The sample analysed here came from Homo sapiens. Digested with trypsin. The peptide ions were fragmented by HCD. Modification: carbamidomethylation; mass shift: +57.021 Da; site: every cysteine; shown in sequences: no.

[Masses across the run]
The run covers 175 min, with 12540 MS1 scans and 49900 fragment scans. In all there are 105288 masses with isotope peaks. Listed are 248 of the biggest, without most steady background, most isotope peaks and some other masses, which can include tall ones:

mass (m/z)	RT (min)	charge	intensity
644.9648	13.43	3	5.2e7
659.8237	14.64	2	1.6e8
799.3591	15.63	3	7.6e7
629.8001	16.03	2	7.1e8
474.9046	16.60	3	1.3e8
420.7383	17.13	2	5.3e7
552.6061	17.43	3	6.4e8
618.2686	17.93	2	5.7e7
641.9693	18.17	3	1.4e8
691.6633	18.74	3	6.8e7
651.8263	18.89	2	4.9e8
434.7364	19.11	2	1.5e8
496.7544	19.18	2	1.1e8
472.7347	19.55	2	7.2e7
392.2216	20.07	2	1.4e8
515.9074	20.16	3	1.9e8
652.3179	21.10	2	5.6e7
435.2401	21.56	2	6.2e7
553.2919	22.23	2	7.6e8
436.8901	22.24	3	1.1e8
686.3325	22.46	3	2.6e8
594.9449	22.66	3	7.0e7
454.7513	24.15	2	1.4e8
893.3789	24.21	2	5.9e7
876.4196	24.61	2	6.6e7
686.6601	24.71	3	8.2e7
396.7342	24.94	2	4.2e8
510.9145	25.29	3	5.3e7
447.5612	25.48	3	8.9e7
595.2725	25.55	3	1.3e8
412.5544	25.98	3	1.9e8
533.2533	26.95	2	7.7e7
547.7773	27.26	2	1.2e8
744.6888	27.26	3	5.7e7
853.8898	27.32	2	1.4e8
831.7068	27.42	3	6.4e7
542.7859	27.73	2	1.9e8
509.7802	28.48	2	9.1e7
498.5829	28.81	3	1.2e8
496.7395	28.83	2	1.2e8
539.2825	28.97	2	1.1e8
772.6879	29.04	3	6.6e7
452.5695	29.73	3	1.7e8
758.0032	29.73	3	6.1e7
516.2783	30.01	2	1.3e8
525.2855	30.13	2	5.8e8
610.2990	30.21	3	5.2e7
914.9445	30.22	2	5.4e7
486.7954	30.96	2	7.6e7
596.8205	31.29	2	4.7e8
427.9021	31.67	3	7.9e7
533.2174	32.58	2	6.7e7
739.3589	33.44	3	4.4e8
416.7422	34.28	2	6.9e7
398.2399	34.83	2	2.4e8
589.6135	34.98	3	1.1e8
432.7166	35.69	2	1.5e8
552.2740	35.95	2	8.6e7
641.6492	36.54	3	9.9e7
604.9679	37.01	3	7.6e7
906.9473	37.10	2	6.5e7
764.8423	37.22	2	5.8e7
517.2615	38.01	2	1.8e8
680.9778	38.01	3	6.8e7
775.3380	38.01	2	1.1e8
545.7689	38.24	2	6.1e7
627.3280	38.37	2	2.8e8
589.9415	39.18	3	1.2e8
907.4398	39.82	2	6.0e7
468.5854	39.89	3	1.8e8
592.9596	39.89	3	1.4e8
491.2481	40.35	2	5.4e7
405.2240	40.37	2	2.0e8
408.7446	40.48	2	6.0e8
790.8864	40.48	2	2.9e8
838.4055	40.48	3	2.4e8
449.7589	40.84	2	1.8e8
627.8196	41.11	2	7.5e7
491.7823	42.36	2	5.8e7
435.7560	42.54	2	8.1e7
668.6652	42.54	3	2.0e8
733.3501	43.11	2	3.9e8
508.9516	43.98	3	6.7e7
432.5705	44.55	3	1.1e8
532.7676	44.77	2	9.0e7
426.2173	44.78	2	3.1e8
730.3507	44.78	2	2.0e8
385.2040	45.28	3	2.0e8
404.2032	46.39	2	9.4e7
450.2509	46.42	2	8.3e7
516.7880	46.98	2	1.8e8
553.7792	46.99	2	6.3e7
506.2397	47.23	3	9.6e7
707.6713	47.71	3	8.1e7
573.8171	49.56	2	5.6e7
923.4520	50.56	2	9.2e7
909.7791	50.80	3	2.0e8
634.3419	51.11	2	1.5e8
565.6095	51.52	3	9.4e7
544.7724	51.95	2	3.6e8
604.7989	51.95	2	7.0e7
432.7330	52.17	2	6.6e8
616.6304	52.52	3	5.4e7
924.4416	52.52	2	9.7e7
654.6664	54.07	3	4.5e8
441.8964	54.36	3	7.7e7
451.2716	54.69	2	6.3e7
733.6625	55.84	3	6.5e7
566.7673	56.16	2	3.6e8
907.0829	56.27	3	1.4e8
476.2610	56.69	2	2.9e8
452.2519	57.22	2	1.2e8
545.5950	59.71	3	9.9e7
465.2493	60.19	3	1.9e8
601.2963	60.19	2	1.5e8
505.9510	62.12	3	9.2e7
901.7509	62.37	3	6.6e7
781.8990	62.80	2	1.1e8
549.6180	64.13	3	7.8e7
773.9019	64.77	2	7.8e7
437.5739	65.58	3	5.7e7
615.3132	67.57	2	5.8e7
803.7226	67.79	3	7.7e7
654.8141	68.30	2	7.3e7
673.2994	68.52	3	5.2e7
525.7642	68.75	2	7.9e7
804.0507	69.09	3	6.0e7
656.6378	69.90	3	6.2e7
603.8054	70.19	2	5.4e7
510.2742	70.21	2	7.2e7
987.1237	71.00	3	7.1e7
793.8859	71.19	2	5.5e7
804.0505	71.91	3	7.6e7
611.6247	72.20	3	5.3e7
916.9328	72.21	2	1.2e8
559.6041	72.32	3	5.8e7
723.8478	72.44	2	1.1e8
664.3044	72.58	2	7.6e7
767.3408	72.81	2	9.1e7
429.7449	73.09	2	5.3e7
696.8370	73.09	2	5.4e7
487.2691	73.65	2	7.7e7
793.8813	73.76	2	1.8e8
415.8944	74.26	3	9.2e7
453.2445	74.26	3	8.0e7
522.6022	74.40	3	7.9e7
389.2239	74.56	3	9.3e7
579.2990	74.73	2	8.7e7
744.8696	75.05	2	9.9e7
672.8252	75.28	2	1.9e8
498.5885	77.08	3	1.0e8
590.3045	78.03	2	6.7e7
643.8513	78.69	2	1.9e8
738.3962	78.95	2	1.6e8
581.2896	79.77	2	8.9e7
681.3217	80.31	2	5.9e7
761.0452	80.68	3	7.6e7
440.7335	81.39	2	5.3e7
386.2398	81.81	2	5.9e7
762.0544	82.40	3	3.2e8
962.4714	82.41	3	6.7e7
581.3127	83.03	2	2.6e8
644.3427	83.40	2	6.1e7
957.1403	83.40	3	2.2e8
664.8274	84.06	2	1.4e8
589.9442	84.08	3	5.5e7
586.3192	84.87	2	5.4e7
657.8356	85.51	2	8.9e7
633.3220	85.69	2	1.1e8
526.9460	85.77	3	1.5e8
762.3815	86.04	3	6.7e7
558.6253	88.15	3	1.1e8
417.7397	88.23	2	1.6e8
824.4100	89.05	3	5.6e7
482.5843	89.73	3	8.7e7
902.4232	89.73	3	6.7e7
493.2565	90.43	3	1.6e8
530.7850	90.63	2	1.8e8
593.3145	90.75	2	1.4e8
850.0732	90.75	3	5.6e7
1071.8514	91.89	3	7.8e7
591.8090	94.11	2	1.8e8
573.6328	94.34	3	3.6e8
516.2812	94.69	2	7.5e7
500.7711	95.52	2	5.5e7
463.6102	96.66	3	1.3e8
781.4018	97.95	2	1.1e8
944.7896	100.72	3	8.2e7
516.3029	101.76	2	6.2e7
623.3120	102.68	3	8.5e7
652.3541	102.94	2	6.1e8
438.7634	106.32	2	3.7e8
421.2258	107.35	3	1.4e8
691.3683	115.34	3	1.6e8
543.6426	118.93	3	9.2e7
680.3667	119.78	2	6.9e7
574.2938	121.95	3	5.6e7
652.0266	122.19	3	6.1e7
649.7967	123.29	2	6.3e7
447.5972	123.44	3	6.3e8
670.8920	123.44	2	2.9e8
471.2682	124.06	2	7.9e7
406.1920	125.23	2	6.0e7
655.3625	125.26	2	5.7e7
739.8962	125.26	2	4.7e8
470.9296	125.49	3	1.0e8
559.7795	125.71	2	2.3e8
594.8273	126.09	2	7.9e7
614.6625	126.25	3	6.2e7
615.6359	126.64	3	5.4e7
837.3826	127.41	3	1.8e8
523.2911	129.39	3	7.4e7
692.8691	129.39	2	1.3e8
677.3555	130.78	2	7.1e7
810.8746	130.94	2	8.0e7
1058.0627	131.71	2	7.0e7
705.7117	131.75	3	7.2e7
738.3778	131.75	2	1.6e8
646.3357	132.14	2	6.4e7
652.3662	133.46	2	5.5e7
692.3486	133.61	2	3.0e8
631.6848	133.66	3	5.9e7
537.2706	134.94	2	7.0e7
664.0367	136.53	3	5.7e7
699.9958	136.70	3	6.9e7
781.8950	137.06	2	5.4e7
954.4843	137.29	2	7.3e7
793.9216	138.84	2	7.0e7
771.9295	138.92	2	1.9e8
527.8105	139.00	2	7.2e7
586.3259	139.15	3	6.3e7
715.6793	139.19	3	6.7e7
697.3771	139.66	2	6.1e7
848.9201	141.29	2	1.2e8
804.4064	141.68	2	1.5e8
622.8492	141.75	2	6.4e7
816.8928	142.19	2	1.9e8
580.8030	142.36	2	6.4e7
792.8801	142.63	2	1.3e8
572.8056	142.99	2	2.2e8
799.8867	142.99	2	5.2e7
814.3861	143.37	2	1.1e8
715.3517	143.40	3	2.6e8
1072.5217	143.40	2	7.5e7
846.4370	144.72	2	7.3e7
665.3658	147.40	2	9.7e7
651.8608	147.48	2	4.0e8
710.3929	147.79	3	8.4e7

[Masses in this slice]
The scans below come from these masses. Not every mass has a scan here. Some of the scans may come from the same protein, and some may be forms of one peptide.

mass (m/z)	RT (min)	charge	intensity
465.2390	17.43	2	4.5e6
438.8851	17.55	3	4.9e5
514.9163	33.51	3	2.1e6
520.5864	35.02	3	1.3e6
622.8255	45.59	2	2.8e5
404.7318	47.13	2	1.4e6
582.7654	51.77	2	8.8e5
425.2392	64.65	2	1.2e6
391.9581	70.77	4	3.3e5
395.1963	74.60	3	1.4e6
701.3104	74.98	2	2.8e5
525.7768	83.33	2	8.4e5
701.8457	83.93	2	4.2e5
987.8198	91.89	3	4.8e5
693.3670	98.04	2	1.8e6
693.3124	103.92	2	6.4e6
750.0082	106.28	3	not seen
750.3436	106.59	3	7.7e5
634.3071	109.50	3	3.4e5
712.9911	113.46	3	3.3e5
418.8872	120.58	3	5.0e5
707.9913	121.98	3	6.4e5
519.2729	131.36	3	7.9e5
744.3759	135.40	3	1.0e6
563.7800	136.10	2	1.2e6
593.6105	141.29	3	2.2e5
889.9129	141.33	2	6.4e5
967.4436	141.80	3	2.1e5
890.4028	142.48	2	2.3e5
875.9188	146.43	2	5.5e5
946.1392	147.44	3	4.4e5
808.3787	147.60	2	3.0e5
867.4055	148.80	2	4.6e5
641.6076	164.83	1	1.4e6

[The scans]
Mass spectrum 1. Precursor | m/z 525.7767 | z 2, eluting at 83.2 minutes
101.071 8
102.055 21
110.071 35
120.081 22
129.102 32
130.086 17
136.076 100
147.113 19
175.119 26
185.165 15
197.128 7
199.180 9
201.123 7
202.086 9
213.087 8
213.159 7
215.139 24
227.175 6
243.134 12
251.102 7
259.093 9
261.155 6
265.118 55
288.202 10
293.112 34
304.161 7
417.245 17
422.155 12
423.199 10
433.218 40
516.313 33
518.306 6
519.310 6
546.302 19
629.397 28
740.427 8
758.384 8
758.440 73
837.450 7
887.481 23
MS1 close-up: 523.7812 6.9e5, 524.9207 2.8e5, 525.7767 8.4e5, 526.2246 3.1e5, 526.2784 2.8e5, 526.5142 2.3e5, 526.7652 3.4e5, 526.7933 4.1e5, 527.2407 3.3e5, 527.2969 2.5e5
ID: YEEIVLER (99%)
From: Disks large homolog 3 (DLG3, Q92796)
Peak labels: 175.12 y1 | 304.16 y2 | 417.25 y3 | 516.31 y4 | 629.40 y5 | 758.44 y6 | 887.48 y7 | 293.11 b2 | 422.16 b3 | 740.43 y6-H2O | 265.12 a2 | 185.17 internal IV-CO | 213.16 internal IV | 215.14 internal EI-CO | 243.13 internal EI | 259.09 internal EE | 102.06 imm(E) | 136.08 imm(Y)

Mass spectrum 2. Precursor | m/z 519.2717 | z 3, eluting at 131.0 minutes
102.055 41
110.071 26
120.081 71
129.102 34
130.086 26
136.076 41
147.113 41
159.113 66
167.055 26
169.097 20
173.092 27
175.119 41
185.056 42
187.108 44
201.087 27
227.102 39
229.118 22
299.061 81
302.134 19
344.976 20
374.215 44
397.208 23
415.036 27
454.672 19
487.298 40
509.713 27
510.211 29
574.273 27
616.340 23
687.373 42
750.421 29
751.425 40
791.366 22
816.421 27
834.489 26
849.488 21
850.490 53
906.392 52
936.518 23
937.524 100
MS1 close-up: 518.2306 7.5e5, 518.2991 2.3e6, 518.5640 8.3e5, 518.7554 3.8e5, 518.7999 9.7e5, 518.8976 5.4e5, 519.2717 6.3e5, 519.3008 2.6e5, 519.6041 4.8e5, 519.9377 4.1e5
ID: AETLPEVEAELAQR (99%)
From: Liprin-alpha-2 (PPFIA2, O75334) (or a close relative)
Peak labels: 175.12 y1 | 374.22 y3 | 487.30 y4 | 616.34 y5 | 687.37 y6 | 816.42 y7 | 201.09 b2 | 302.13 b3 | 397.21 b4-H2O | 173.09 a2 | 102.06 imm(E)

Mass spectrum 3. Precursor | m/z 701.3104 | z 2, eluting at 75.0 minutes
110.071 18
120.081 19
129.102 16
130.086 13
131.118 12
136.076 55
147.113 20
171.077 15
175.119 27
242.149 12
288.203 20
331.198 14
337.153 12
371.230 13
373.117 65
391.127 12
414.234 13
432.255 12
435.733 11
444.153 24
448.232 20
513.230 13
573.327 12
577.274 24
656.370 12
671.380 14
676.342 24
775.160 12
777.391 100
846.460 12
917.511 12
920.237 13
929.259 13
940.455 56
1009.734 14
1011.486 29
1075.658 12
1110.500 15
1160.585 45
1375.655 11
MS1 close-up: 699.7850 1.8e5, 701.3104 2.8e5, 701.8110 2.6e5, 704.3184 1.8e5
ID: ENM(ox)AYTVECLR (99%)
From: Cytochrome b-c1 complex subunit 2, mitochondrial (UQCRC2, P22695)
Peak labels: 175.12 y1 | 288.20 y2 | 448.23 y3 | 577.27 y4 | 676.34 y5 | 777.39 y6 | 940.46 y7 | 1011.49 y8 | 391.13 b3 | 373.12 b3-H2O | 444.15 b4-H2O | 136.08 imm(Y)

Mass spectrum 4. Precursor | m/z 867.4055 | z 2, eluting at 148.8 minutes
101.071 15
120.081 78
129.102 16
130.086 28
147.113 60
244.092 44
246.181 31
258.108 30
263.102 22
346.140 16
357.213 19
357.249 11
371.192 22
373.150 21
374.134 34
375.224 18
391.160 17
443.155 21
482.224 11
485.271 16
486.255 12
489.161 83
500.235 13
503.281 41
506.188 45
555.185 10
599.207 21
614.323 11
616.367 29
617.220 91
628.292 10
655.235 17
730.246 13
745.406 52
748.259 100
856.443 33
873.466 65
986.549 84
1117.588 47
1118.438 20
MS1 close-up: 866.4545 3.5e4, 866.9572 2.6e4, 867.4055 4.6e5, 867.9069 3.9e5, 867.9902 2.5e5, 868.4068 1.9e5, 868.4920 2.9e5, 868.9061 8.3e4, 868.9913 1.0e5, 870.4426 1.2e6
ID: (pyro)-QDFDQMLQEIQEVK (99%)
From: Proton-coupled zinc antiporter SLC30A9, mitochondrial (SLC30A9, Q6PML9)
Peak labels: 147.11 y1 | 246.18 y2 | 375.22 y3 | 503.28 y4 | 616.37 y5 | 745.41 y6 | 873.47 y7 | 986.55 y8 | 1117.59 y9 | 374.13 b3 | 489.16 b4 | 617.22 b5 | 748.26 b6 | 1118.44 b9 | 129.10 y1-H2O | 130.09 y1-NH3 | 357.21 y3-H2O | 485.27 y4-H2O | 486.26 y4-NH3 | 856.44 y7-NH3 | 614.32 y10-H2O(2+) | 599.21 b5-H2O | 730.25 b6-H2O | 346.14 a3 | 244.09 internal DQ | 258.11 internal QE | 263.10 internal DF | 371.19 internal LQE | 391.16 internal FDQ | 500.24 internal EIQE | 506.19 internal DFDQ | 101.07 imm(Q) | 120.08 imm(F)

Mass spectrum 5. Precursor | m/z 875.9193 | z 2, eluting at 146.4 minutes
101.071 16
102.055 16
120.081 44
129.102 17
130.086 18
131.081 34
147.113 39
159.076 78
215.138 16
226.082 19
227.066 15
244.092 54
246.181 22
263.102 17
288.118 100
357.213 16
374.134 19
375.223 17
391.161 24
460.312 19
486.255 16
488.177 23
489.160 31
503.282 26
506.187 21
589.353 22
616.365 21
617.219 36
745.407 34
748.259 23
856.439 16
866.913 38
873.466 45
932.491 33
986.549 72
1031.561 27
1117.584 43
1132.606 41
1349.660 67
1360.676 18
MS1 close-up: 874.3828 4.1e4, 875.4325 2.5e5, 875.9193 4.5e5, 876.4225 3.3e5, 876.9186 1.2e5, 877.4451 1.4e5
Against scan 4, this peptide measures about 17.03 Da heavier. Recurring here: that scan's y2, y3, y4, y5, y6, y7, y8 and y9. Shifted by that mass: scan 4's b3 to 391.16, b4 to 506.19.
ID: QDFDQMLQEIQEVK (99%)
From: Proton-coupled zinc antiporter SLC30A9, mitochondrial (SLC30A9, Q6PML9)
Peak labels: 147.11 y1 | 246.18 y2 | 375.22 y3 | 503.28 y4 | 616.37 y5 | 745.41 y6 | 873.47 y7 | 986.55 y8 | 1117.58 y9 | 1360.68 y11 | 244.09 b2 | 391.16 b3 | 506.19 b4 | 129.10 y1-H2O | 130.09 y1-NH3 | 357.21 y3-H2O | 486.26 y4-NH3 | 856.44 y7-NH3 | 226.08 b2-H2O | 227.07 b2-NH3 | 374.13 b3-NH3 | 488.18 b4-H2O | 489.16 b4-NH3 | 617.22 b5-NH3 | 748.26 b6-NH3 | 101.07 a1 | 866.91 prec-H2O(2+) | 263.10 internal DF | 102.06 imm(E) | 120.08 imm(F)
Probable second peptide in the scan: SAELGCTVDEVESLIK, 2+, precursor 875.43. Ions: 159.08 b2 | 288.12 b3 | 460.31 y4 | 589.35 y5 | 932.49 y8 | 1031.56 y9 | 1132.61 y10 | 1349.66 y12

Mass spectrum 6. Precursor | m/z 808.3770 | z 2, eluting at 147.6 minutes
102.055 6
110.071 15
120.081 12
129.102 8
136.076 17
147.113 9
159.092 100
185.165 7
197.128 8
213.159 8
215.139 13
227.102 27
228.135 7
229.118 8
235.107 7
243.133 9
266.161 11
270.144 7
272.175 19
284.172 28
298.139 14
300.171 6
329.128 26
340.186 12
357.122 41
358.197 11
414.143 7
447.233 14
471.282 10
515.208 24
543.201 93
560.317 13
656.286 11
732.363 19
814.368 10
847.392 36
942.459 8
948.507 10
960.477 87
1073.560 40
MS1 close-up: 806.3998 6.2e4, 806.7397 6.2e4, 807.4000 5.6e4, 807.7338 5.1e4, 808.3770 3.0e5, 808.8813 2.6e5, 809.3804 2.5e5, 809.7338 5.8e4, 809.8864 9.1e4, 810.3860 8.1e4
ID: EYYSIPVM(ox)EFHGK (65%) or EYYSIPVM(ox)EFGHK (5%)
The peaks leave doubt about the order of one residue pair.
From: Ankyrin and armadillo repeat-containing protein (ANKAR, Q7Z5J8), if the peptide is right
Peak labels for the first candidate: 147.11 y1 | 960.48 y8 | 1073.56 y9 | 543.20 b4 | 656.29 b5 | 129.10 y1-H2O | 942.46 y8-H2O | 102.06 a1 | 110.07 imm(H) | 120.08 imm(F) | 136.08 imm(Y)

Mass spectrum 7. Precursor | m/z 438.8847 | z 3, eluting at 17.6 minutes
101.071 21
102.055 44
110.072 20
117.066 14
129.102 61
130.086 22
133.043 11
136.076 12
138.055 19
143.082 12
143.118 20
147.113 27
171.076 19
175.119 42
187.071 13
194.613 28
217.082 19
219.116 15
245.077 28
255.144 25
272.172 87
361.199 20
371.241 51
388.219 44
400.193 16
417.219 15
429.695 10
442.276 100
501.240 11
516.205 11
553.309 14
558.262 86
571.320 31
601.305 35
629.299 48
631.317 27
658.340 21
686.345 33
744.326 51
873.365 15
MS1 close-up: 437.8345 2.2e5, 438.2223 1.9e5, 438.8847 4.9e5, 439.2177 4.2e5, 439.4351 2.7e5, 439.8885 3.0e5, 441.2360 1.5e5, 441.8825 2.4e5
ID: ARGDTGADEAVPR (99%)
From: DOMON domain-containing protein FRRS1L (FRRS1L, Q9P0K9)
Peak labels: 175.12 y1 | 272.17 y2 | 371.24 y3 | 442.28 y4 | 571.32 y5 | 686.35 y6 | 400.19 b4 | 501.24 b5 | 558.26 b6 | 629.30 b7 | 744.33 b8 | 873.37 b9 | 255.14 y2-NH3 | 553.31 y5-H2O | 601.31 a7 | 187.07 internal AD | 217.08 internal DT | 245.08 internal DE | 102.06 imm(E)

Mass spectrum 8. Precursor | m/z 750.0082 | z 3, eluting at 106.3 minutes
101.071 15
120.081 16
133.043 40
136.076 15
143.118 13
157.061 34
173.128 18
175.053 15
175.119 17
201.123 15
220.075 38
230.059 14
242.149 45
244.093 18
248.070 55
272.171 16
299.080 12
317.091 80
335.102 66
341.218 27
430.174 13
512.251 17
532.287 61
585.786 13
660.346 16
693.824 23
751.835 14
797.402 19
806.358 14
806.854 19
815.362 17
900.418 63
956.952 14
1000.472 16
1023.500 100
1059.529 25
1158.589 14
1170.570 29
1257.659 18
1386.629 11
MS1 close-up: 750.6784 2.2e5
ID: CSSIGIQDSEFPEHQPYPR via the M+1 peak (99%)
From: Disks large-associated protein 2 (DLGAP2, Q9P1A6)
Peak labels: 175.12 y1 | 272.17 y2 | 532.29 y4 | 660.35 y5 | 797.40 y6 | 1023.50 y8 | 512.25 y8(2+) | 1170.57 y9 | 585.79 y9(2+) | 1386.63 y11 | 693.82 y11(2+) | 815.36 y13(2+) | 900.42 y15(2+) | 956.95 y16(2+) | 1000.47 y17(2+) | 248.07 b2 | 335.10 b3 | 806.36 y13-H2O(2+) | 806.85 y13-NH3(2+) | 230.06 b2-H2O | 317.09 b3-H2O | 430.17 b4-H2O | 133.04 a1 | 220.08 a2 | 173.13 internal SI-CO | 201.12 internal SI | 242.15 internal IQ | 244.09 internal QD | 101.07 imm(Q) | 120.08 imm(F) | 136.08 imm(Y)

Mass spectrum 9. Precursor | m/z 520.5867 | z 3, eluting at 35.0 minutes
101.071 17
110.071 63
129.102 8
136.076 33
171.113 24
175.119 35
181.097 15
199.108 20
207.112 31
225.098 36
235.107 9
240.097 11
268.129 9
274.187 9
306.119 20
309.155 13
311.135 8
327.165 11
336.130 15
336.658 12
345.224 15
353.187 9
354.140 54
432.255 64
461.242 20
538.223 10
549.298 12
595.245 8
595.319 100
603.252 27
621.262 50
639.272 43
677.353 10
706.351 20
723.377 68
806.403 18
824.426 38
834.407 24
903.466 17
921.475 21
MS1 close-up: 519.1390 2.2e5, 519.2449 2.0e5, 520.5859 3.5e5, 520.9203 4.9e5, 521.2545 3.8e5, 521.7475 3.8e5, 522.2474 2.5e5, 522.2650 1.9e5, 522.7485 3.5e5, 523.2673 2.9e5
ID: HSEPSTPTQYSAVR (99%)
From: Disks large-associated protein 2 (DLGAP2, Q9P1A6)
Peak labels: 175.12 y1 | 274.19 y2 | 345.22 y3 | 432.26 y4 | 595.32 y5 | 723.38 y6 | 824.43 y7 | 921.48 y8 | 461.24 y8(2+) | 225.10 b2 | 354.14 b3 | 538.22 b5 | 639.27 b6 | 706.35 y6-NH3 | 353.19 y6-H2O(2+) | 903.47 y8-H2O | 336.13 b3-H2O | 621.26 b6-H2O | 311.14 b6-H2O(2+) | 171.11 internal AV | 181.10 internal TP-H2O | 199.11 internal TP | 309.16 internal PTQ-H2O | 327.17 internal PTQ | 101.07 imm(Q) | 110.07 imm(H) | 136.08 imm(Y)

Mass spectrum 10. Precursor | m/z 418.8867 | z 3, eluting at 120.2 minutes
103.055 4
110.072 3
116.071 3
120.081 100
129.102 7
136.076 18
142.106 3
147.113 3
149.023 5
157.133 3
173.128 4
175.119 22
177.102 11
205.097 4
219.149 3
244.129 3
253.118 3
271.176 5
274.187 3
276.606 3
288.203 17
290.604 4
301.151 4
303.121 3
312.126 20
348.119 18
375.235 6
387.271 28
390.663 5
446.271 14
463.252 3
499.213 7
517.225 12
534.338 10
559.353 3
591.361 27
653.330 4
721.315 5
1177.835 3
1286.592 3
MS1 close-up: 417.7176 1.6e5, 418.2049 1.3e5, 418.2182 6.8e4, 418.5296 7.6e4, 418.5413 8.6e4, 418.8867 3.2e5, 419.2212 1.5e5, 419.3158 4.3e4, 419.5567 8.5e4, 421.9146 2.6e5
ID: KDSEGFGFVLR (99%)
From: SH3 and multiple ankyrin repeat domains protein 1 (SHANK1, Q9Y566)
Peak labels: 175.12 y1 | 288.20 y2 | 387.27 y3 | 534.34 y4 | 591.36 y5 | 244.13 b2 | 517.23 b5 | 721.32 b7 | 271.18 y2-NH3 | 499.21 b5-H2O | 177.10 internal GF-CO | 205.10 internal GF | 120.08 imm(F)

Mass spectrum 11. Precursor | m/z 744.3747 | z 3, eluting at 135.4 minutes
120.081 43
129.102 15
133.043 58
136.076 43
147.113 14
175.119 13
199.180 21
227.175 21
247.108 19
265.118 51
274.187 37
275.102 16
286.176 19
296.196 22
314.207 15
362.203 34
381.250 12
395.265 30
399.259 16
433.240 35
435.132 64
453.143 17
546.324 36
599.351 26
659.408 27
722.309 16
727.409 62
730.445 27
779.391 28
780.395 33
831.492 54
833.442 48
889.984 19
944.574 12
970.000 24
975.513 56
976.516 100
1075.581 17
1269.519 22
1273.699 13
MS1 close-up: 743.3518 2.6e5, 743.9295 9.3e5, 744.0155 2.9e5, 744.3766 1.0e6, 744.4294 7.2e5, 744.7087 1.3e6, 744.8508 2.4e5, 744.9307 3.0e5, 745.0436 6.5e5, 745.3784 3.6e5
ID: EYCLGPTHEEAITALIASQK (99%)
From: Probable proline--tRNA ligase, mitochondrial (PARS2, Q7L3T8)
Peak labels: 147.11 y1 | 362.20 y3 | 433.24 y4 | 546.32 y5 | 659.41 y6 | 730.45 y7 | 831.49 y8 | 944.57 y9 | 1273.70 y12 | 833.44 y16(2+) | 889.98 y17(2+) | 970.00 y18(2+) | 453.14 b3 | 129.10 y1-H2O | 275.10 b2-H2O | 435.13 b3-H2O | 1269.52 b11-H2O | 265.12 a2 | 199.18 internal LI-CO | 227.18 internal LI | 286.18 internal AIT | 399.26 internal ITAL | 133.04 imm(C(cam)) | 136.08 imm(Y)

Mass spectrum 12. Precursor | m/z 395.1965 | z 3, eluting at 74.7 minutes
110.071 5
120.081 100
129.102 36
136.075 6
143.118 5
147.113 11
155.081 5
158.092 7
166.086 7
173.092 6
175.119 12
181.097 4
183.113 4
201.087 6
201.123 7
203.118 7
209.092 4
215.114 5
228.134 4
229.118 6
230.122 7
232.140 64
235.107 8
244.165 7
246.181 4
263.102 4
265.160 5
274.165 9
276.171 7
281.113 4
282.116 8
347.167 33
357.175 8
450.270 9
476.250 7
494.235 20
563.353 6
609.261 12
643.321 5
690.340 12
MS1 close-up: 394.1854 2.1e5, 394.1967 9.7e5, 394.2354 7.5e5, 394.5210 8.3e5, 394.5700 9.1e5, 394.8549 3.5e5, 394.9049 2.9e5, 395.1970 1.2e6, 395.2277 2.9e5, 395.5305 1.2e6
ID: FKAEVDFDGR (99%)
From: Proton-coupled zinc antiporter SLC30A9, mitochondrial (SLC30A9, Q6PML9)
Peak labels: 175.12 y1 | 232.14 y2 | 347.17 y3 | 494.24 y4 | 609.26 y5 | 276.17 b2 | 476.25 b4 | 690.34 b6 | 158.09 y1-NH3 | 215.11 y2-NH3 | 173.09 internal AE-CO | 201.09 internal AE | 201.12 internal EV-CO | 229.12 internal EV | 235.11 internal DF-CO | 263.10 internal DF | 120.08 imm(F)

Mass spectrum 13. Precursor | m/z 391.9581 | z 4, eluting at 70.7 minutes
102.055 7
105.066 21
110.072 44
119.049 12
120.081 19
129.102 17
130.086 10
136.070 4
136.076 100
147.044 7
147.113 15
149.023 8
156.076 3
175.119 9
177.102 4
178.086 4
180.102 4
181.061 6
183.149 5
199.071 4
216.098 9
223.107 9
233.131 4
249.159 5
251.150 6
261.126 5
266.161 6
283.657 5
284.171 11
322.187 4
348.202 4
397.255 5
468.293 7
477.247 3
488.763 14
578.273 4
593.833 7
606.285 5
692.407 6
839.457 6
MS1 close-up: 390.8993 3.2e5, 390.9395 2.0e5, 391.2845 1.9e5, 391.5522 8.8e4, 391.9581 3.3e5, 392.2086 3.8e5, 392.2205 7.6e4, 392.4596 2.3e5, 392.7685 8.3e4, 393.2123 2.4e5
ID: YSQPLHEEIALHK (99%)
From: Mitogen-activated protein kinase kinase kinase 5 (MAP3K5, Q99683) (or a close relative)
Peak labels: 147.11 y1 | 284.17 y2 | 397.26 y3 | 468.29 y4 | 839.46 y7 | 488.76 y8(2+) | 593.83 y10(2+) | 129.10 y1-H2O | 130.09 y1-NH3 | 266.16 y2-H2O | 692.41 y6-H2O | 223.11 a2 | 216.10 internal SQ | 251.15 internal LH | 322.19 internal ALH | 348.20 internal PLH | 477.25 internal PLHE | 606.29 internal PLHEE | 102.06 imm(E) | 110.07 imm(H) | 136.08 imm(Y)

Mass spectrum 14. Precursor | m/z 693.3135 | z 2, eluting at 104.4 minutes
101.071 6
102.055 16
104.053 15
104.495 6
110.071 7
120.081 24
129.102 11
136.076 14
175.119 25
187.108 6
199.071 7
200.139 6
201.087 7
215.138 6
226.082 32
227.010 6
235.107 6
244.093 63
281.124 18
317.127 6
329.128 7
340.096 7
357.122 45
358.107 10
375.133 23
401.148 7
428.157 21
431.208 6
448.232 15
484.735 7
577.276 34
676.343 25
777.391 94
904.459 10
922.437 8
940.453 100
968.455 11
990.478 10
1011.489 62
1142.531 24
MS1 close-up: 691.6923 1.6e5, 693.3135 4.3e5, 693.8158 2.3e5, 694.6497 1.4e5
Against scan 3, this peptide measures about 15.99 Da lighter. Recurring here: that scan's y1, y3, y4, y5, y6, y7 and y8. Shifted by that mass: that scan's b3 to 375.13.
ID: ENMAYTVECLR (99%)
From: Cytochrome b-c1 complex subunit 2, mitochondrial (UQCRC2, P22695)
Peak labels: 175.12 y1 | 448.23 y3 | 577.28 y4 | 676.34 y5 | 777.39 y6 | 940.45 y7 | 1011.49 y8 | 1142.53 y9 | 244.09 b2 | 375.13 b3 | 431.21 y3-NH3 | 922.44 y7-H2O | 226.08 b2-H2O | 357.12 b3-H2O | 358.11 b3-NH3 | 428.16 b4-H2O | 102.06 a1 | 235.11 internal AY | 317.13 internal NMA | 104.05 imm(M) | 136.08 imm(Y)

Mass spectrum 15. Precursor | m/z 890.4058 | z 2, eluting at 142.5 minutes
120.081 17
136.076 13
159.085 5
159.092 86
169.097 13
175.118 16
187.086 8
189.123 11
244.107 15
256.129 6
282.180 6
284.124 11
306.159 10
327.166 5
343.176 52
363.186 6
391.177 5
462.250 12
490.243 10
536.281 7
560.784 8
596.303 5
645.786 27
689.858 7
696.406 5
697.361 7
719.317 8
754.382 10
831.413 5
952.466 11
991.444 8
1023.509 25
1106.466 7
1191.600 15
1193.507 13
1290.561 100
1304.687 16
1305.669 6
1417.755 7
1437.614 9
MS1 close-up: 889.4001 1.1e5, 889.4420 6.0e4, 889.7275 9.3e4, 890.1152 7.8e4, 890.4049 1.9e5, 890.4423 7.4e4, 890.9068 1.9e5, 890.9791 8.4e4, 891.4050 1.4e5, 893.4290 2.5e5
ID: VGWFPSDCLEEVAN(deam)R (95%)
From: SH3 and multiple ankyrin repeat domains protein 1 (SHANK1, Q9Y566)
Peak labels: 175.12 y1 | 831.41 y7 | 991.44 y8 | 1106.47 y9 | 1193.51 y10 | 1290.56 y11 | 645.79 y11(2+) | 1437.61 y12 | 719.32 y12(2+) | 343.18 b3 | 490.24 b4 | 462.25 a4 | 244.11 internal GW | 391.18 internal GWF | 120.08 imm(F) | 159.09 imm(W)

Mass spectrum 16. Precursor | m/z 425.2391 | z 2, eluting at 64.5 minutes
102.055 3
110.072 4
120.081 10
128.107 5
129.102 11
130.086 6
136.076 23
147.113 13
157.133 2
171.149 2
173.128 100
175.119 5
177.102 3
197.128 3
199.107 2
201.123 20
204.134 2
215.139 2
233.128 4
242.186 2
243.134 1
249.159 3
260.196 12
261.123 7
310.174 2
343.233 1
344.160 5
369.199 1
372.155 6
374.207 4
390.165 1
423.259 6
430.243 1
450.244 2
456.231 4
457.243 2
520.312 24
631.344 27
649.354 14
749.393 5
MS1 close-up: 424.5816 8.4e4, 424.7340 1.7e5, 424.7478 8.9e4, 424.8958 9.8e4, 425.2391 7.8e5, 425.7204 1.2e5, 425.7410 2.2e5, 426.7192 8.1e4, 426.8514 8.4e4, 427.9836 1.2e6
ID: SIEPYLK (99%)
From: Succinate dehydrogenase [ubiquinone] iron-sulfur subunit, mitochondrial (SDHB, P21912)
Peak labels: 147.11 y1 | 260.20 y2 | 423.26 y3 | 520.31 y4 | 649.35 y5 | 201.12 b2 | 129.10 y1-H2O | 130.09 y1-NH3 | 242.19 y2-H2O | 631.34 y5-H2O | 173.13 a2 | 215.14 internal IE-CO | 233.13 internal PY-CO | 243.13 internal IE | 261.12 internal PY | 372.16 internal EPY-H2O | 374.21 internal PYL | 390.17 internal EPY | 102.06 imm(E) | 136.08 imm(Y)

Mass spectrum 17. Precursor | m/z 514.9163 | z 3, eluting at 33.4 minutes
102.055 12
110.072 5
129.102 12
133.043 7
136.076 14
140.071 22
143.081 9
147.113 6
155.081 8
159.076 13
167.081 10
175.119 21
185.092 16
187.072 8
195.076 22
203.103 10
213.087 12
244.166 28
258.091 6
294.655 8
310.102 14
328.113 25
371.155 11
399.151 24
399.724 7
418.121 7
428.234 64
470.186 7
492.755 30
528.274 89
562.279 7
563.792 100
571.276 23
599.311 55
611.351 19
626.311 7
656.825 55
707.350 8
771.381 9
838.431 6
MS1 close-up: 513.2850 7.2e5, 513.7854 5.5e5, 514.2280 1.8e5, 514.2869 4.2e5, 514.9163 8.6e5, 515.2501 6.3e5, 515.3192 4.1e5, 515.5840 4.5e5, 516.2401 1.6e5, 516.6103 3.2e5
ID: ETDAAAEGPIPCRR (99%)
From: Disks large-associated protein 4 (DLGAP4, Q9Y2H0)
Peak labels: 175.12 y1 | 294.66 y4(2+) | 399.72 y6(2+) | 428.23 y7(2+) | 492.76 y8(2+) | 528.27 y9(2+) | 563.79 y10(2+) | 599.31 y11(2+) | 656.83 y12(2+) | 707.35 y13(2+) | 571.28 y4-NH3 | 838.43 y7-NH3 | 213.09 b2-H2O | 328.11 b3-H2O | 399.15 b4-H2O | 470.19 b5-H2O | 102.06 a1 | 203.10 a2 | 143.08 internal AA | 155.08 internal GP | 159.08 internal DA-CO | 187.07 internal DA | 258.09 internal PC | 133.04 imm(C(cam))

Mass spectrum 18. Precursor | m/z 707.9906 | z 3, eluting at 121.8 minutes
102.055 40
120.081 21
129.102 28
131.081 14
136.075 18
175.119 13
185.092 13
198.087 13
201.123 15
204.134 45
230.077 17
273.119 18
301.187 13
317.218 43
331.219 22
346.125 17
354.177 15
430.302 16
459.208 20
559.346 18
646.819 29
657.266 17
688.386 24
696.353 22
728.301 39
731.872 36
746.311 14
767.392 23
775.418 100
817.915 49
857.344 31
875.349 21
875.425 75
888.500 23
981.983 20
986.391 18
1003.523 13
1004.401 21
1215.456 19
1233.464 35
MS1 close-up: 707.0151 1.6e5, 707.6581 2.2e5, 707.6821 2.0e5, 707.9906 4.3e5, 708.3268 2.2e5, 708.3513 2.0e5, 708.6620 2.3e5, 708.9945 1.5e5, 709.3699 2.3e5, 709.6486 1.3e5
ID: EMEREAEENDLSEEILGK via the M+1 peak (99%)
From: Disks large-associated protein 2 (DLGAP2, Q9P1A6)
Peak labels: 204.13 y2 | 317.22 y3 | 430.30 y4 | 559.35 y5 | 688.39 y6 | 775.42 y7 | 888.50 y8 | 1003.52 y9 | 746.31 b6 | 875.35 b7 | 1004.40 b8 | 1233.46 b10 | 129.10 y1-H2O | 657.27 b5-H2O | 728.30 b6-H2O | 857.34 b7-H2O | 986.39 b8-H2O | 1215.46 b10-H2O | 102.06 a1 | 201.12 internal LS | 230.08 internal ND | 346.13 internal SEE | 459.21 internal LSEE

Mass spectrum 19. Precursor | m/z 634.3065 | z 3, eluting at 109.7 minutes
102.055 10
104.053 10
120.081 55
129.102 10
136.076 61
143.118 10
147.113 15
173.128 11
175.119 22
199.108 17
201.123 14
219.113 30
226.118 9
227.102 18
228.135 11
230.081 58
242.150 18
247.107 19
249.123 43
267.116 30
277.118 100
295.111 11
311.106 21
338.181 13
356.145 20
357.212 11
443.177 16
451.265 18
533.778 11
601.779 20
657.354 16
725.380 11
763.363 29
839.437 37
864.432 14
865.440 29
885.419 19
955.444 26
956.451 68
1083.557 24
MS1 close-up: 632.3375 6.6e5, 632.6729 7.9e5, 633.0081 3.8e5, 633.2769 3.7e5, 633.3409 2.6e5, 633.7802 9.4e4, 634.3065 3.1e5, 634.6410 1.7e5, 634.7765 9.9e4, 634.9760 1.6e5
ID: FEVPEESPFPSHAQATK (90%)
From: Disks large-associated protein 4 (DLGAP4, Q9Y2H0)
Peak labels: 147.11 y1 | 839.44 y8 | 1083.56 y10 | 763.36 y14(2+) | 277.12 b2 | 129.10 y1-H2O | 249.12 a2 | 356.15 internal PEE | 443.18 internal PEES | 102.06 imm(E) | 120.08 imm(F)

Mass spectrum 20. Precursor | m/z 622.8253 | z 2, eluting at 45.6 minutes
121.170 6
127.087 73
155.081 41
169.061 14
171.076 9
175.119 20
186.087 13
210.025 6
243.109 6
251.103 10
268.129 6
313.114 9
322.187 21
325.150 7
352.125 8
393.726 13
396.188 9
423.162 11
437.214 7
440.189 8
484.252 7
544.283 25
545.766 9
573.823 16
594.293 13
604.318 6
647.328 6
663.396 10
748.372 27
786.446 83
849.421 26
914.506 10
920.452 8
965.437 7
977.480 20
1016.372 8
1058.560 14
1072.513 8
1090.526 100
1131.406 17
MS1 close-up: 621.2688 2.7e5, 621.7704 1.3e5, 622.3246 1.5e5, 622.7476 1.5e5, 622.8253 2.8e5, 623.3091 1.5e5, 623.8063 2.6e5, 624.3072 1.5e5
ID: GQGSGAPGSLASVR via the M+1 peak (90%)
From: SH3 and multiple ankyrin repeat domains protein 1 (SHANK1, Q9Y566)
Peak labels: 175.12 y1 | 786.45 y8 | 393.73 y8(2+) | 914.51 y10 | 1058.56 y12 | 186.09 b2 | 243.11 b3 | 169.06 b2-NH3 | 313.11 b4-NH3 | 440.19 b6-H2O

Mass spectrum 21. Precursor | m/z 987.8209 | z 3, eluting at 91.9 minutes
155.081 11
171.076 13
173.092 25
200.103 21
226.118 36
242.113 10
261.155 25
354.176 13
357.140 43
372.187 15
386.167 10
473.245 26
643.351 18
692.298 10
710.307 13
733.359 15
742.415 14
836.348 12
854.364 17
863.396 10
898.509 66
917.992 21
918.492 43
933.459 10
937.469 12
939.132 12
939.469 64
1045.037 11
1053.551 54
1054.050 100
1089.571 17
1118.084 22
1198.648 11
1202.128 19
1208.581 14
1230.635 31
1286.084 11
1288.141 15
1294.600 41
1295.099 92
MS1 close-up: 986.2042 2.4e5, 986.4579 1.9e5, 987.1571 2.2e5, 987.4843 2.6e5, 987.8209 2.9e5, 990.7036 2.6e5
ID: no reliable match

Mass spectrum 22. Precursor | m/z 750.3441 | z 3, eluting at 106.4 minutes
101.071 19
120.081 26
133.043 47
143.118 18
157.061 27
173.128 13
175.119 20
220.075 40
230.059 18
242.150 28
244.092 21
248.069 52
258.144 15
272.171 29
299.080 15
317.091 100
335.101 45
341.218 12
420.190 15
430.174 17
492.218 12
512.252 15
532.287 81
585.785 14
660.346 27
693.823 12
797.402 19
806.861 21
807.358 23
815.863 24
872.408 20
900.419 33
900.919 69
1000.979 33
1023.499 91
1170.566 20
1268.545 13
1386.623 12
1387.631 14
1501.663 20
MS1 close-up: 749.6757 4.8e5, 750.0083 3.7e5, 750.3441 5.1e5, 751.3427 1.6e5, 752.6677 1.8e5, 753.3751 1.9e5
ID: CSSIGIQDSEFPEHQPYPR via the M+2 peak (90%) or CSSIGIQ(deam)DSEFPEHQPYPR via the M+1 peak (10%)
Either deamidation, or the instrument picked a heavier isotope.
From: Disks large-associated protein 2 (DLGAP2, Q9P1A6)
Peak labels for the first candidate: 175.12 y1 | 272.17 y2 | 532.29 y4 | 660.35 y5 | 797.40 y6 | 1023.50 y8 | 512.25 y8(2+) | 1170.57 y9 | 585.79 y9(2+) | 693.82 y11(2+) | 1501.66 y12 | 900.42 y15(2+) | 248.07 b2 | 335.10 b3 | 230.06 b2-H2O | 317.09 b3-H2O | 430.17 b4-H2O | 133.04 a1 | 220.08 a2 | 242.15 internal IQ | 244.09 internal QD | 258.14 internal SIG | 492.22 internal PEHQ | 101.07 imm(Q) | 120.08 imm(F) | 900.92 y15(2+) iso1

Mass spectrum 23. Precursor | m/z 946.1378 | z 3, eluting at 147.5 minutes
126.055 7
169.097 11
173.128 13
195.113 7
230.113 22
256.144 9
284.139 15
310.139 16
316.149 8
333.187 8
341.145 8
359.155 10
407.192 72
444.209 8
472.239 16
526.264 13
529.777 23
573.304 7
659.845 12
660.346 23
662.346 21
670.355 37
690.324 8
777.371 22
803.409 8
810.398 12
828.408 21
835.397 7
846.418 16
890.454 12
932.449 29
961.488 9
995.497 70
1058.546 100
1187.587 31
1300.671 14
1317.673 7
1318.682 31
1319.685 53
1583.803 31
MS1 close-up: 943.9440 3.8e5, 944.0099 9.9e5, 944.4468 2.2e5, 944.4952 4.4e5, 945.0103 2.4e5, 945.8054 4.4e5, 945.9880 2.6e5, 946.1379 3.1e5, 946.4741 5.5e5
ID: TQVDTSTLPPPDPWLEPAIDTVETGR via the M+1 peak (90%)
From: Disks large-associated protein 2 (DLGAP2, Q9P1A6)
Peak labels: 333.19 y3 | 662.35 y6 | 777.37 y7 | 890.45 y8 | 961.49 y9 | 1058.55 y10 | 529.78 y10(2+) | 1187.59 y11 | 1300.67 y12 | 1583.80 y14 | 995.50 y18(2+) | 230.11 b2 | 444.21 b4 | 846.42 b8 | 828.41 b8-H2O | 169.10 internal PA | 195.11 internal PP | 256.14 internal PW-CO | 284.14 internal PW | 310.14 internal PPD | 316.15 internal VDT | 407.19 internal PPPD | 526.26 internal PWLE | 690.32 internal PPPDPW

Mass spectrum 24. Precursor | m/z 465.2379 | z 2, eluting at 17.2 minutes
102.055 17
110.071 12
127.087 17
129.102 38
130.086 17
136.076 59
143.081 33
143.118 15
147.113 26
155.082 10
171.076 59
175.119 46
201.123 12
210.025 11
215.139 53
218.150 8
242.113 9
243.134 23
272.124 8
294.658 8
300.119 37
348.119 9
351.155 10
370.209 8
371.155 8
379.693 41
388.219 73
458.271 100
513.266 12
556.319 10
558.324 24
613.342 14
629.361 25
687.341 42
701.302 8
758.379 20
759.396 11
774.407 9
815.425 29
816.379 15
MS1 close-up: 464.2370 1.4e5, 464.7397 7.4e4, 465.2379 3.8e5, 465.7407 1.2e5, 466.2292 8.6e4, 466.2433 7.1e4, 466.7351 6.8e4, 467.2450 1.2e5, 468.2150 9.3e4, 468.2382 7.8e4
ID: LENDPSVR (95%)
From: Proton-coupled zinc antiporter SLC30A9, mitochondrial (SLC30A9, Q6PML9)
Peak labels: 175.12 y1 | 458.27 y4 | 687.34 y6 | 816.38 y7 | 243.13 b2 | 215.14 a2 | 300.12 internal DPS | 102.06 imm(E)

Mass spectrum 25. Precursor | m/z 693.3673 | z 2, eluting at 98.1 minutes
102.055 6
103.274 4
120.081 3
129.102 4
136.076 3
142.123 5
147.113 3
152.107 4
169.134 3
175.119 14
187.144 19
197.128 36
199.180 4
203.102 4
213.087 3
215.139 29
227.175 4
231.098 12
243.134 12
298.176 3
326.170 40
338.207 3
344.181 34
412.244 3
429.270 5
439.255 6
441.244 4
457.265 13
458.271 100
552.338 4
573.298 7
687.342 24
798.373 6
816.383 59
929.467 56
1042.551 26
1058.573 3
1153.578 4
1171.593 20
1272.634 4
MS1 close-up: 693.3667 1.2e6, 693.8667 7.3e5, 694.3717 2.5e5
Against scan 24, this peptide measures about 456.26 Da heavier. The peaks in common include scan 24's y1, y4, y6 and y7.
ID: LTELLENDPSVR (99%)
From: Proton-coupled zinc antiporter SLC30A9, mitochondrial (SLC30A9, Q6PML9)
Peak labels: 175.12 y1 | 458.27 y4 | 573.30 y5 | 687.34 y6 | 816.38 y7 | 929.47 y8 | 1042.55 y9 | 1171.59 y10 | 1272.63 y11 | 215.14 b2 | 344.18 b3 | 457.27 b4 | 441.24 y4-NH3 | 798.37 y7-H2O | 1153.58 y10-H2O | 197.13 b2-H2O | 326.17 b3-H2O | 439.26 b4-H2O | 552.34 b5-H2O | 187.14 a2 | 429.27 a4 | 199.18 internal LL-CO | 203.10 internal TE-CO | 213.09 internal DP | 227.18 internal LL | 231.10 internal TE | 243.13 internal EL | 102.06 imm(E)

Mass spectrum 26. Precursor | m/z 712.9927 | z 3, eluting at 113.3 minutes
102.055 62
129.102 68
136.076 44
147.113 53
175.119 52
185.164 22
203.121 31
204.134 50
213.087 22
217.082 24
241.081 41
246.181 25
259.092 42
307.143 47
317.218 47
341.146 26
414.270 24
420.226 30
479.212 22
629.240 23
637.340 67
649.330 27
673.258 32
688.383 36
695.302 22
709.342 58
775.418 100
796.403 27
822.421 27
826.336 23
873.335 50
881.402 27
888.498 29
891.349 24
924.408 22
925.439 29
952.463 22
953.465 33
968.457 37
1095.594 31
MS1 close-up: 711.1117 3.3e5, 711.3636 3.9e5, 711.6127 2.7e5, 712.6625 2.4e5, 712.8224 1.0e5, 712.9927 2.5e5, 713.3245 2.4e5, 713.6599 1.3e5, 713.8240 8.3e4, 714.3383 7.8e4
ID: EM(ox)EREAEENDLSEEILGK (90%)
From: Disks large-associated protein 2 (DLGAP2, Q9P1A6)
Peak labels: 147.11 y1 | 204.13 y2 | 317.22 y3 | 688.38 y6 | 775.42 y7 | 888.50 y8 | 891.35 b7 | 129.10 y1-H2O | 213.09 b2-CH4SO | 673.26 b5-H2O | 873.34 b7-H2O | 102.06 a1

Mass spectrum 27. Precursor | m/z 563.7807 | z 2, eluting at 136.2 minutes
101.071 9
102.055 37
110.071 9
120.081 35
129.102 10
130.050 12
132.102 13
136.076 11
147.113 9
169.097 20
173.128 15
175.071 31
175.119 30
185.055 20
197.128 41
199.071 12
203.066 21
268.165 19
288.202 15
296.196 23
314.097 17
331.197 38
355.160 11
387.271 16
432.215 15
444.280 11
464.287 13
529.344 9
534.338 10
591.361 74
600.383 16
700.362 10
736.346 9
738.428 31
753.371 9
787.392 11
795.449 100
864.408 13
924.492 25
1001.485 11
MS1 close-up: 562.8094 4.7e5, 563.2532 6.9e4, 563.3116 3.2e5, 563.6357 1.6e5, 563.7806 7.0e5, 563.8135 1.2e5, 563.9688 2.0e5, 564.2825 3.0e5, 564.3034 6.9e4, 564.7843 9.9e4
Against scan 10, the neutral mass is about 128.09 Da lighter. Shared peaks include that scan's y1, y2, y3, y4 and y5.
ID: DSEGFGFVLR (99%)
From: SH3 and multiple ankyrin repeat domains protein 1 (SHANK1, Q9Y566)
Peak labels: 175.12 y1 | 288.20 y2 | 387.27 y3 | 534.34 y4 | 591.36 y5 | 738.43 y6 | 795.45 y7 | 924.49 y8 | 203.07 b2 | 185.06 b2-H2O | 314.10 b3-H2O | 175.07 a2 | 102.06 imm(E) | 120.08 imm(F)

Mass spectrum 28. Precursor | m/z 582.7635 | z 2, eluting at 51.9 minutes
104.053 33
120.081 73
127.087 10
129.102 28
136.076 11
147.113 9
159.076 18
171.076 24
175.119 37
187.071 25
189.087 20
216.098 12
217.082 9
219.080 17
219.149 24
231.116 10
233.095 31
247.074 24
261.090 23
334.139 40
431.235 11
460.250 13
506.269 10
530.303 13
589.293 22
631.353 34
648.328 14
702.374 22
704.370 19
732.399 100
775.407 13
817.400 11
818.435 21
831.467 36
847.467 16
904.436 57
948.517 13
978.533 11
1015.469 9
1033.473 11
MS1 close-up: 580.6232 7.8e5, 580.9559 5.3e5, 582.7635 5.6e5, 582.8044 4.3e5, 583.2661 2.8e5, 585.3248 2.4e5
ID: MESDLEVADR (99%)
From: Synaptosomal-associated protein 47 (SNAP47, Q5SQN1)
Peak labels: 175.12 y1 | 460.25 y4 | 589.29 y5 | 702.37 y6 | 817.40 y7 | 904.44 y8 | 1033.47 y9 | 261.09 b2 | 1015.47 y9-H2O | 233.10 a2 | 104.05 imm(M)

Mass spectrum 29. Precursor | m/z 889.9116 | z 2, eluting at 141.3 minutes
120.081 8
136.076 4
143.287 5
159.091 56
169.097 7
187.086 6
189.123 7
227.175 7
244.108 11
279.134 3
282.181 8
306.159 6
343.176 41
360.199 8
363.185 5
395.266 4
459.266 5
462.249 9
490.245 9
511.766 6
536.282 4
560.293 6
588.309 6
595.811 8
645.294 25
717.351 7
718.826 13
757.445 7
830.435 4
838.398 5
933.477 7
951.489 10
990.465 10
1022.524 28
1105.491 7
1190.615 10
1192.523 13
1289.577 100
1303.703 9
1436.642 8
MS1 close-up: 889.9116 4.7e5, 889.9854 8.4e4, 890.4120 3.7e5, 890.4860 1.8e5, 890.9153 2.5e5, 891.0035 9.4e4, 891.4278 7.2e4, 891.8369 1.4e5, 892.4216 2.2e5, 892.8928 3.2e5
Against scan 15, this peptide measures about 0.99 Da lighter. The peaks in common include that scan's b3 and b4. Moved by the same mass: scan 15's y7 to 830.44, y8 to 990.47, y9 to 1105.49, y10 to 1192.52, y11 to 1289.58.
ID: VGWFPSDCLEEVANR (99%)
From: SH3 and multiple ankyrin repeat domains protein 1 (SHANK1, Q9Y566)
Peak labels: 360.20 y3 | 459.27 y4 | 588.31 y5 | 717.35 y6 | 830.44 y7 | 990.47 y8 | 1105.49 y9 | 1192.52 y10 | 1289.58 y11 | 645.29 y11(2+) | 1436.64 y12 | 718.83 y12(2+) | 343.18 b3 | 490.25 b4 | 462.25 a4 | 244.11 internal GW | 120.08 imm(F) | 159.09 imm(W)

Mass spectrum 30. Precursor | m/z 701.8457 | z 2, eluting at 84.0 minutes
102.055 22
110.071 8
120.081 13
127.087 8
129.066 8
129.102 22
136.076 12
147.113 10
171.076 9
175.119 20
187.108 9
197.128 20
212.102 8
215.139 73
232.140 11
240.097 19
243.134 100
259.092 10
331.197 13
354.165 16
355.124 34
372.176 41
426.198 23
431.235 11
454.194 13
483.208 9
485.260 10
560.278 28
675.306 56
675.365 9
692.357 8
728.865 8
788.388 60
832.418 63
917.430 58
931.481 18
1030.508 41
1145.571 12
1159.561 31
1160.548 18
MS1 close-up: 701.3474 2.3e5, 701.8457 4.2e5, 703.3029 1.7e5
ID: EQDVVPFQESPK (90%)
From: SH3 and multiple ankyrin repeat domains protein 1 (SHANK1, Q9Y566)
Peak labels: 147.11 y1 | 331.20 y3 | 832.42 y7 | 931.48 y8 | 1145.57 y10 | 129.10 y1-H2O | 240.10 b2-H2O | 355.12 b3-H2O | 454.19 b4-H2O | 102.06 a1 | 120.08 imm(F)
Probable second peptide in the scan: LEELELDEQQR, 2+, precursor 701.35. Ions: 175.12 y1 | 243.13 b2 | 372.18 b3 | 431.24 y3 | 485.26 b4 | 560.28 y4 | 675.31 y5 | 788.39 y6 | 917.43 y7 | 1030.51 y8 | 1159.56 y9

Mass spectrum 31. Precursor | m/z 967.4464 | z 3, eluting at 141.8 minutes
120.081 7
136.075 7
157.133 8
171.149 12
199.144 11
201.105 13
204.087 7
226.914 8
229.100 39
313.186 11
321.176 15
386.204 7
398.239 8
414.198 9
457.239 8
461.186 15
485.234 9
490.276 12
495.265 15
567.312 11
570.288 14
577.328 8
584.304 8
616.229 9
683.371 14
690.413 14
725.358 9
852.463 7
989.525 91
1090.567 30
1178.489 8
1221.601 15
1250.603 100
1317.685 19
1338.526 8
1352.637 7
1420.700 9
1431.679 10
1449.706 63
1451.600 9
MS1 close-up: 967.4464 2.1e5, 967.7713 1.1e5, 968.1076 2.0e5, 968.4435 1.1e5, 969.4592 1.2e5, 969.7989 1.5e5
ID: AIQAGYSQDDECIPMMTPSDITSTIR (90%)
From: Disks large-associated protein 2 (DLGAP2, Q9P1A6)
Peak labels: 577.33 y5 | 690.41 y6 | 989.53 y9 | 495.27 y9(2+) | 1090.57 y10 | 1221.60 y11 | 1352.64 y12 | 1449.71 y13 | 725.36 y13(2+) | 313.19 b3 | 1178.49 b11 | 1338.53 b12 | 1451.60 b13 | 1431.68 y13-H2O | 157.13 a2 | 201.11 internal PM-CO | 229.10 internal PM | 461.19 internal PMMT | 136.08 imm(Y)

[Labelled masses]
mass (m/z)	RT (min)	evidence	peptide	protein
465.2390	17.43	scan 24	LENDPSVR	SLC30A9
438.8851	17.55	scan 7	ARGDTGADEAVPR	FRRS1L
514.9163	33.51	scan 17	ETDAAAEGPIPCRR	DLGAP4
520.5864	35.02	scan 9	HSEPSTPTQYSAVR	DLGAP2
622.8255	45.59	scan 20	GQGSGAPGSLASVR via the M+1 peak	SHANK1
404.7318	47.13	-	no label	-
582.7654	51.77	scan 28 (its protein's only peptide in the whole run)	MESDLEVADR	SNAP47 (rests on one peptide)
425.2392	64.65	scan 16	SIEPYLK	SDHB
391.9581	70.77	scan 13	YSQPLHEEIALHK	MAP3K5 (or a close relative)
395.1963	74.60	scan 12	FKAEVDFDGR	SLC30A9
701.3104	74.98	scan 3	ENM(ox)AYTVECLR	UQCRC2
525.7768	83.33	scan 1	YEEIVLER	DLG3
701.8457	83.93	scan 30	EQDVVPFQESPK	SHANK1
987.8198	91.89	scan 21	no label	-
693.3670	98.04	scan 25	LTELLENDPSVR	SLC30A9
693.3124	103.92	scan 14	ENMAYTVECLR	UQCRC2
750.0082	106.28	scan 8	CSSIGIQDSEFPEHQPYPR via the M+1 peak	DLGAP2
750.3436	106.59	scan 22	CSSIGIQDSEFPEHQPYPR via the M+2 peak	DLGAP2
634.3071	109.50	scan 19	FEVPEESPFPSHAQATK	DLGAP4
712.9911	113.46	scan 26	EM(ox)EREAEENDLSEEILGK	DLGAP2
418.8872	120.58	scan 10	KDSEGFGFVLR	SHANK1
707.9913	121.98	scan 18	EMEREAEENDLSEEILGK via the M+1 peak	DLGAP2
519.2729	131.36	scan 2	AETLPEVEAELAQR	PPFIA2 (or a close relative)
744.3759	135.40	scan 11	EYCLGPTHEEAITALIASQK	PARS2
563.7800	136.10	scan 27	DSEGFGFVLR	SHANK1
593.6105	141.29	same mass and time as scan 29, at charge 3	VGWFPSDCLEEVANR	SHANK1
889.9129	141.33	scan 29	VGWFPSDCLEEVANR	SHANK1
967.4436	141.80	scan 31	AIQAGYSQDDECIPMMTPSDITSTIR	DLGAP2
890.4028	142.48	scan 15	VGWFPSDCLEEVAN(deam)R	SHANK1
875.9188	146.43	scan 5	QDFDQMLQEIQEVK	SLC30A9
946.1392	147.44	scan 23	TQVDTSTLPPPDPWLEPAIDTVETGR via the M+1 peak	DLGAP2
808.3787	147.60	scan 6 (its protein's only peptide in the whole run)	EYYSIPVM(ox)EFHGK (uncertain)	ANKAR, if the peptide is right (rests on one peptide)
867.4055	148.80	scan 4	(pyro)-QDFDQMLQEIQEVK	SLC30A9
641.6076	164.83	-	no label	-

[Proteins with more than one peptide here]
- Scans 4, 5, 12, 24 and 25: 4 peptides of Proton-coupled zinc antiporter SLC30A9, mitochondrial (SLC30A9, Q6PML9). These scans cover residues 462-473, 490-499 and 509-522 of its 568 residues.
- Scans 8, 9, 18, 22, 23, 26 and 31: 5 peptides of Disks large-associated protein 2 (DLGAP2, Q9P1A6). These scans cover residues 574-599, 713-731, 805-818, 834-859 and 887-904 of its 1054 residues.
- Scans 10, 15, 20, 27, 29 and 30: 5 peptides of SH3 and multiple ankyrin repeat domains protein 1 (SHANK1, Q9Y566). These scans cover residues 42-55, 404-415, 600-614 and 669-679 of its 2161 residues.
- Scans 17 and 19: 2 peptides of Disks large-associated protein 4 (DLGAP4, Q9Y2H0). These scans cover residues 80-96 and 350-363 of its 992 residues.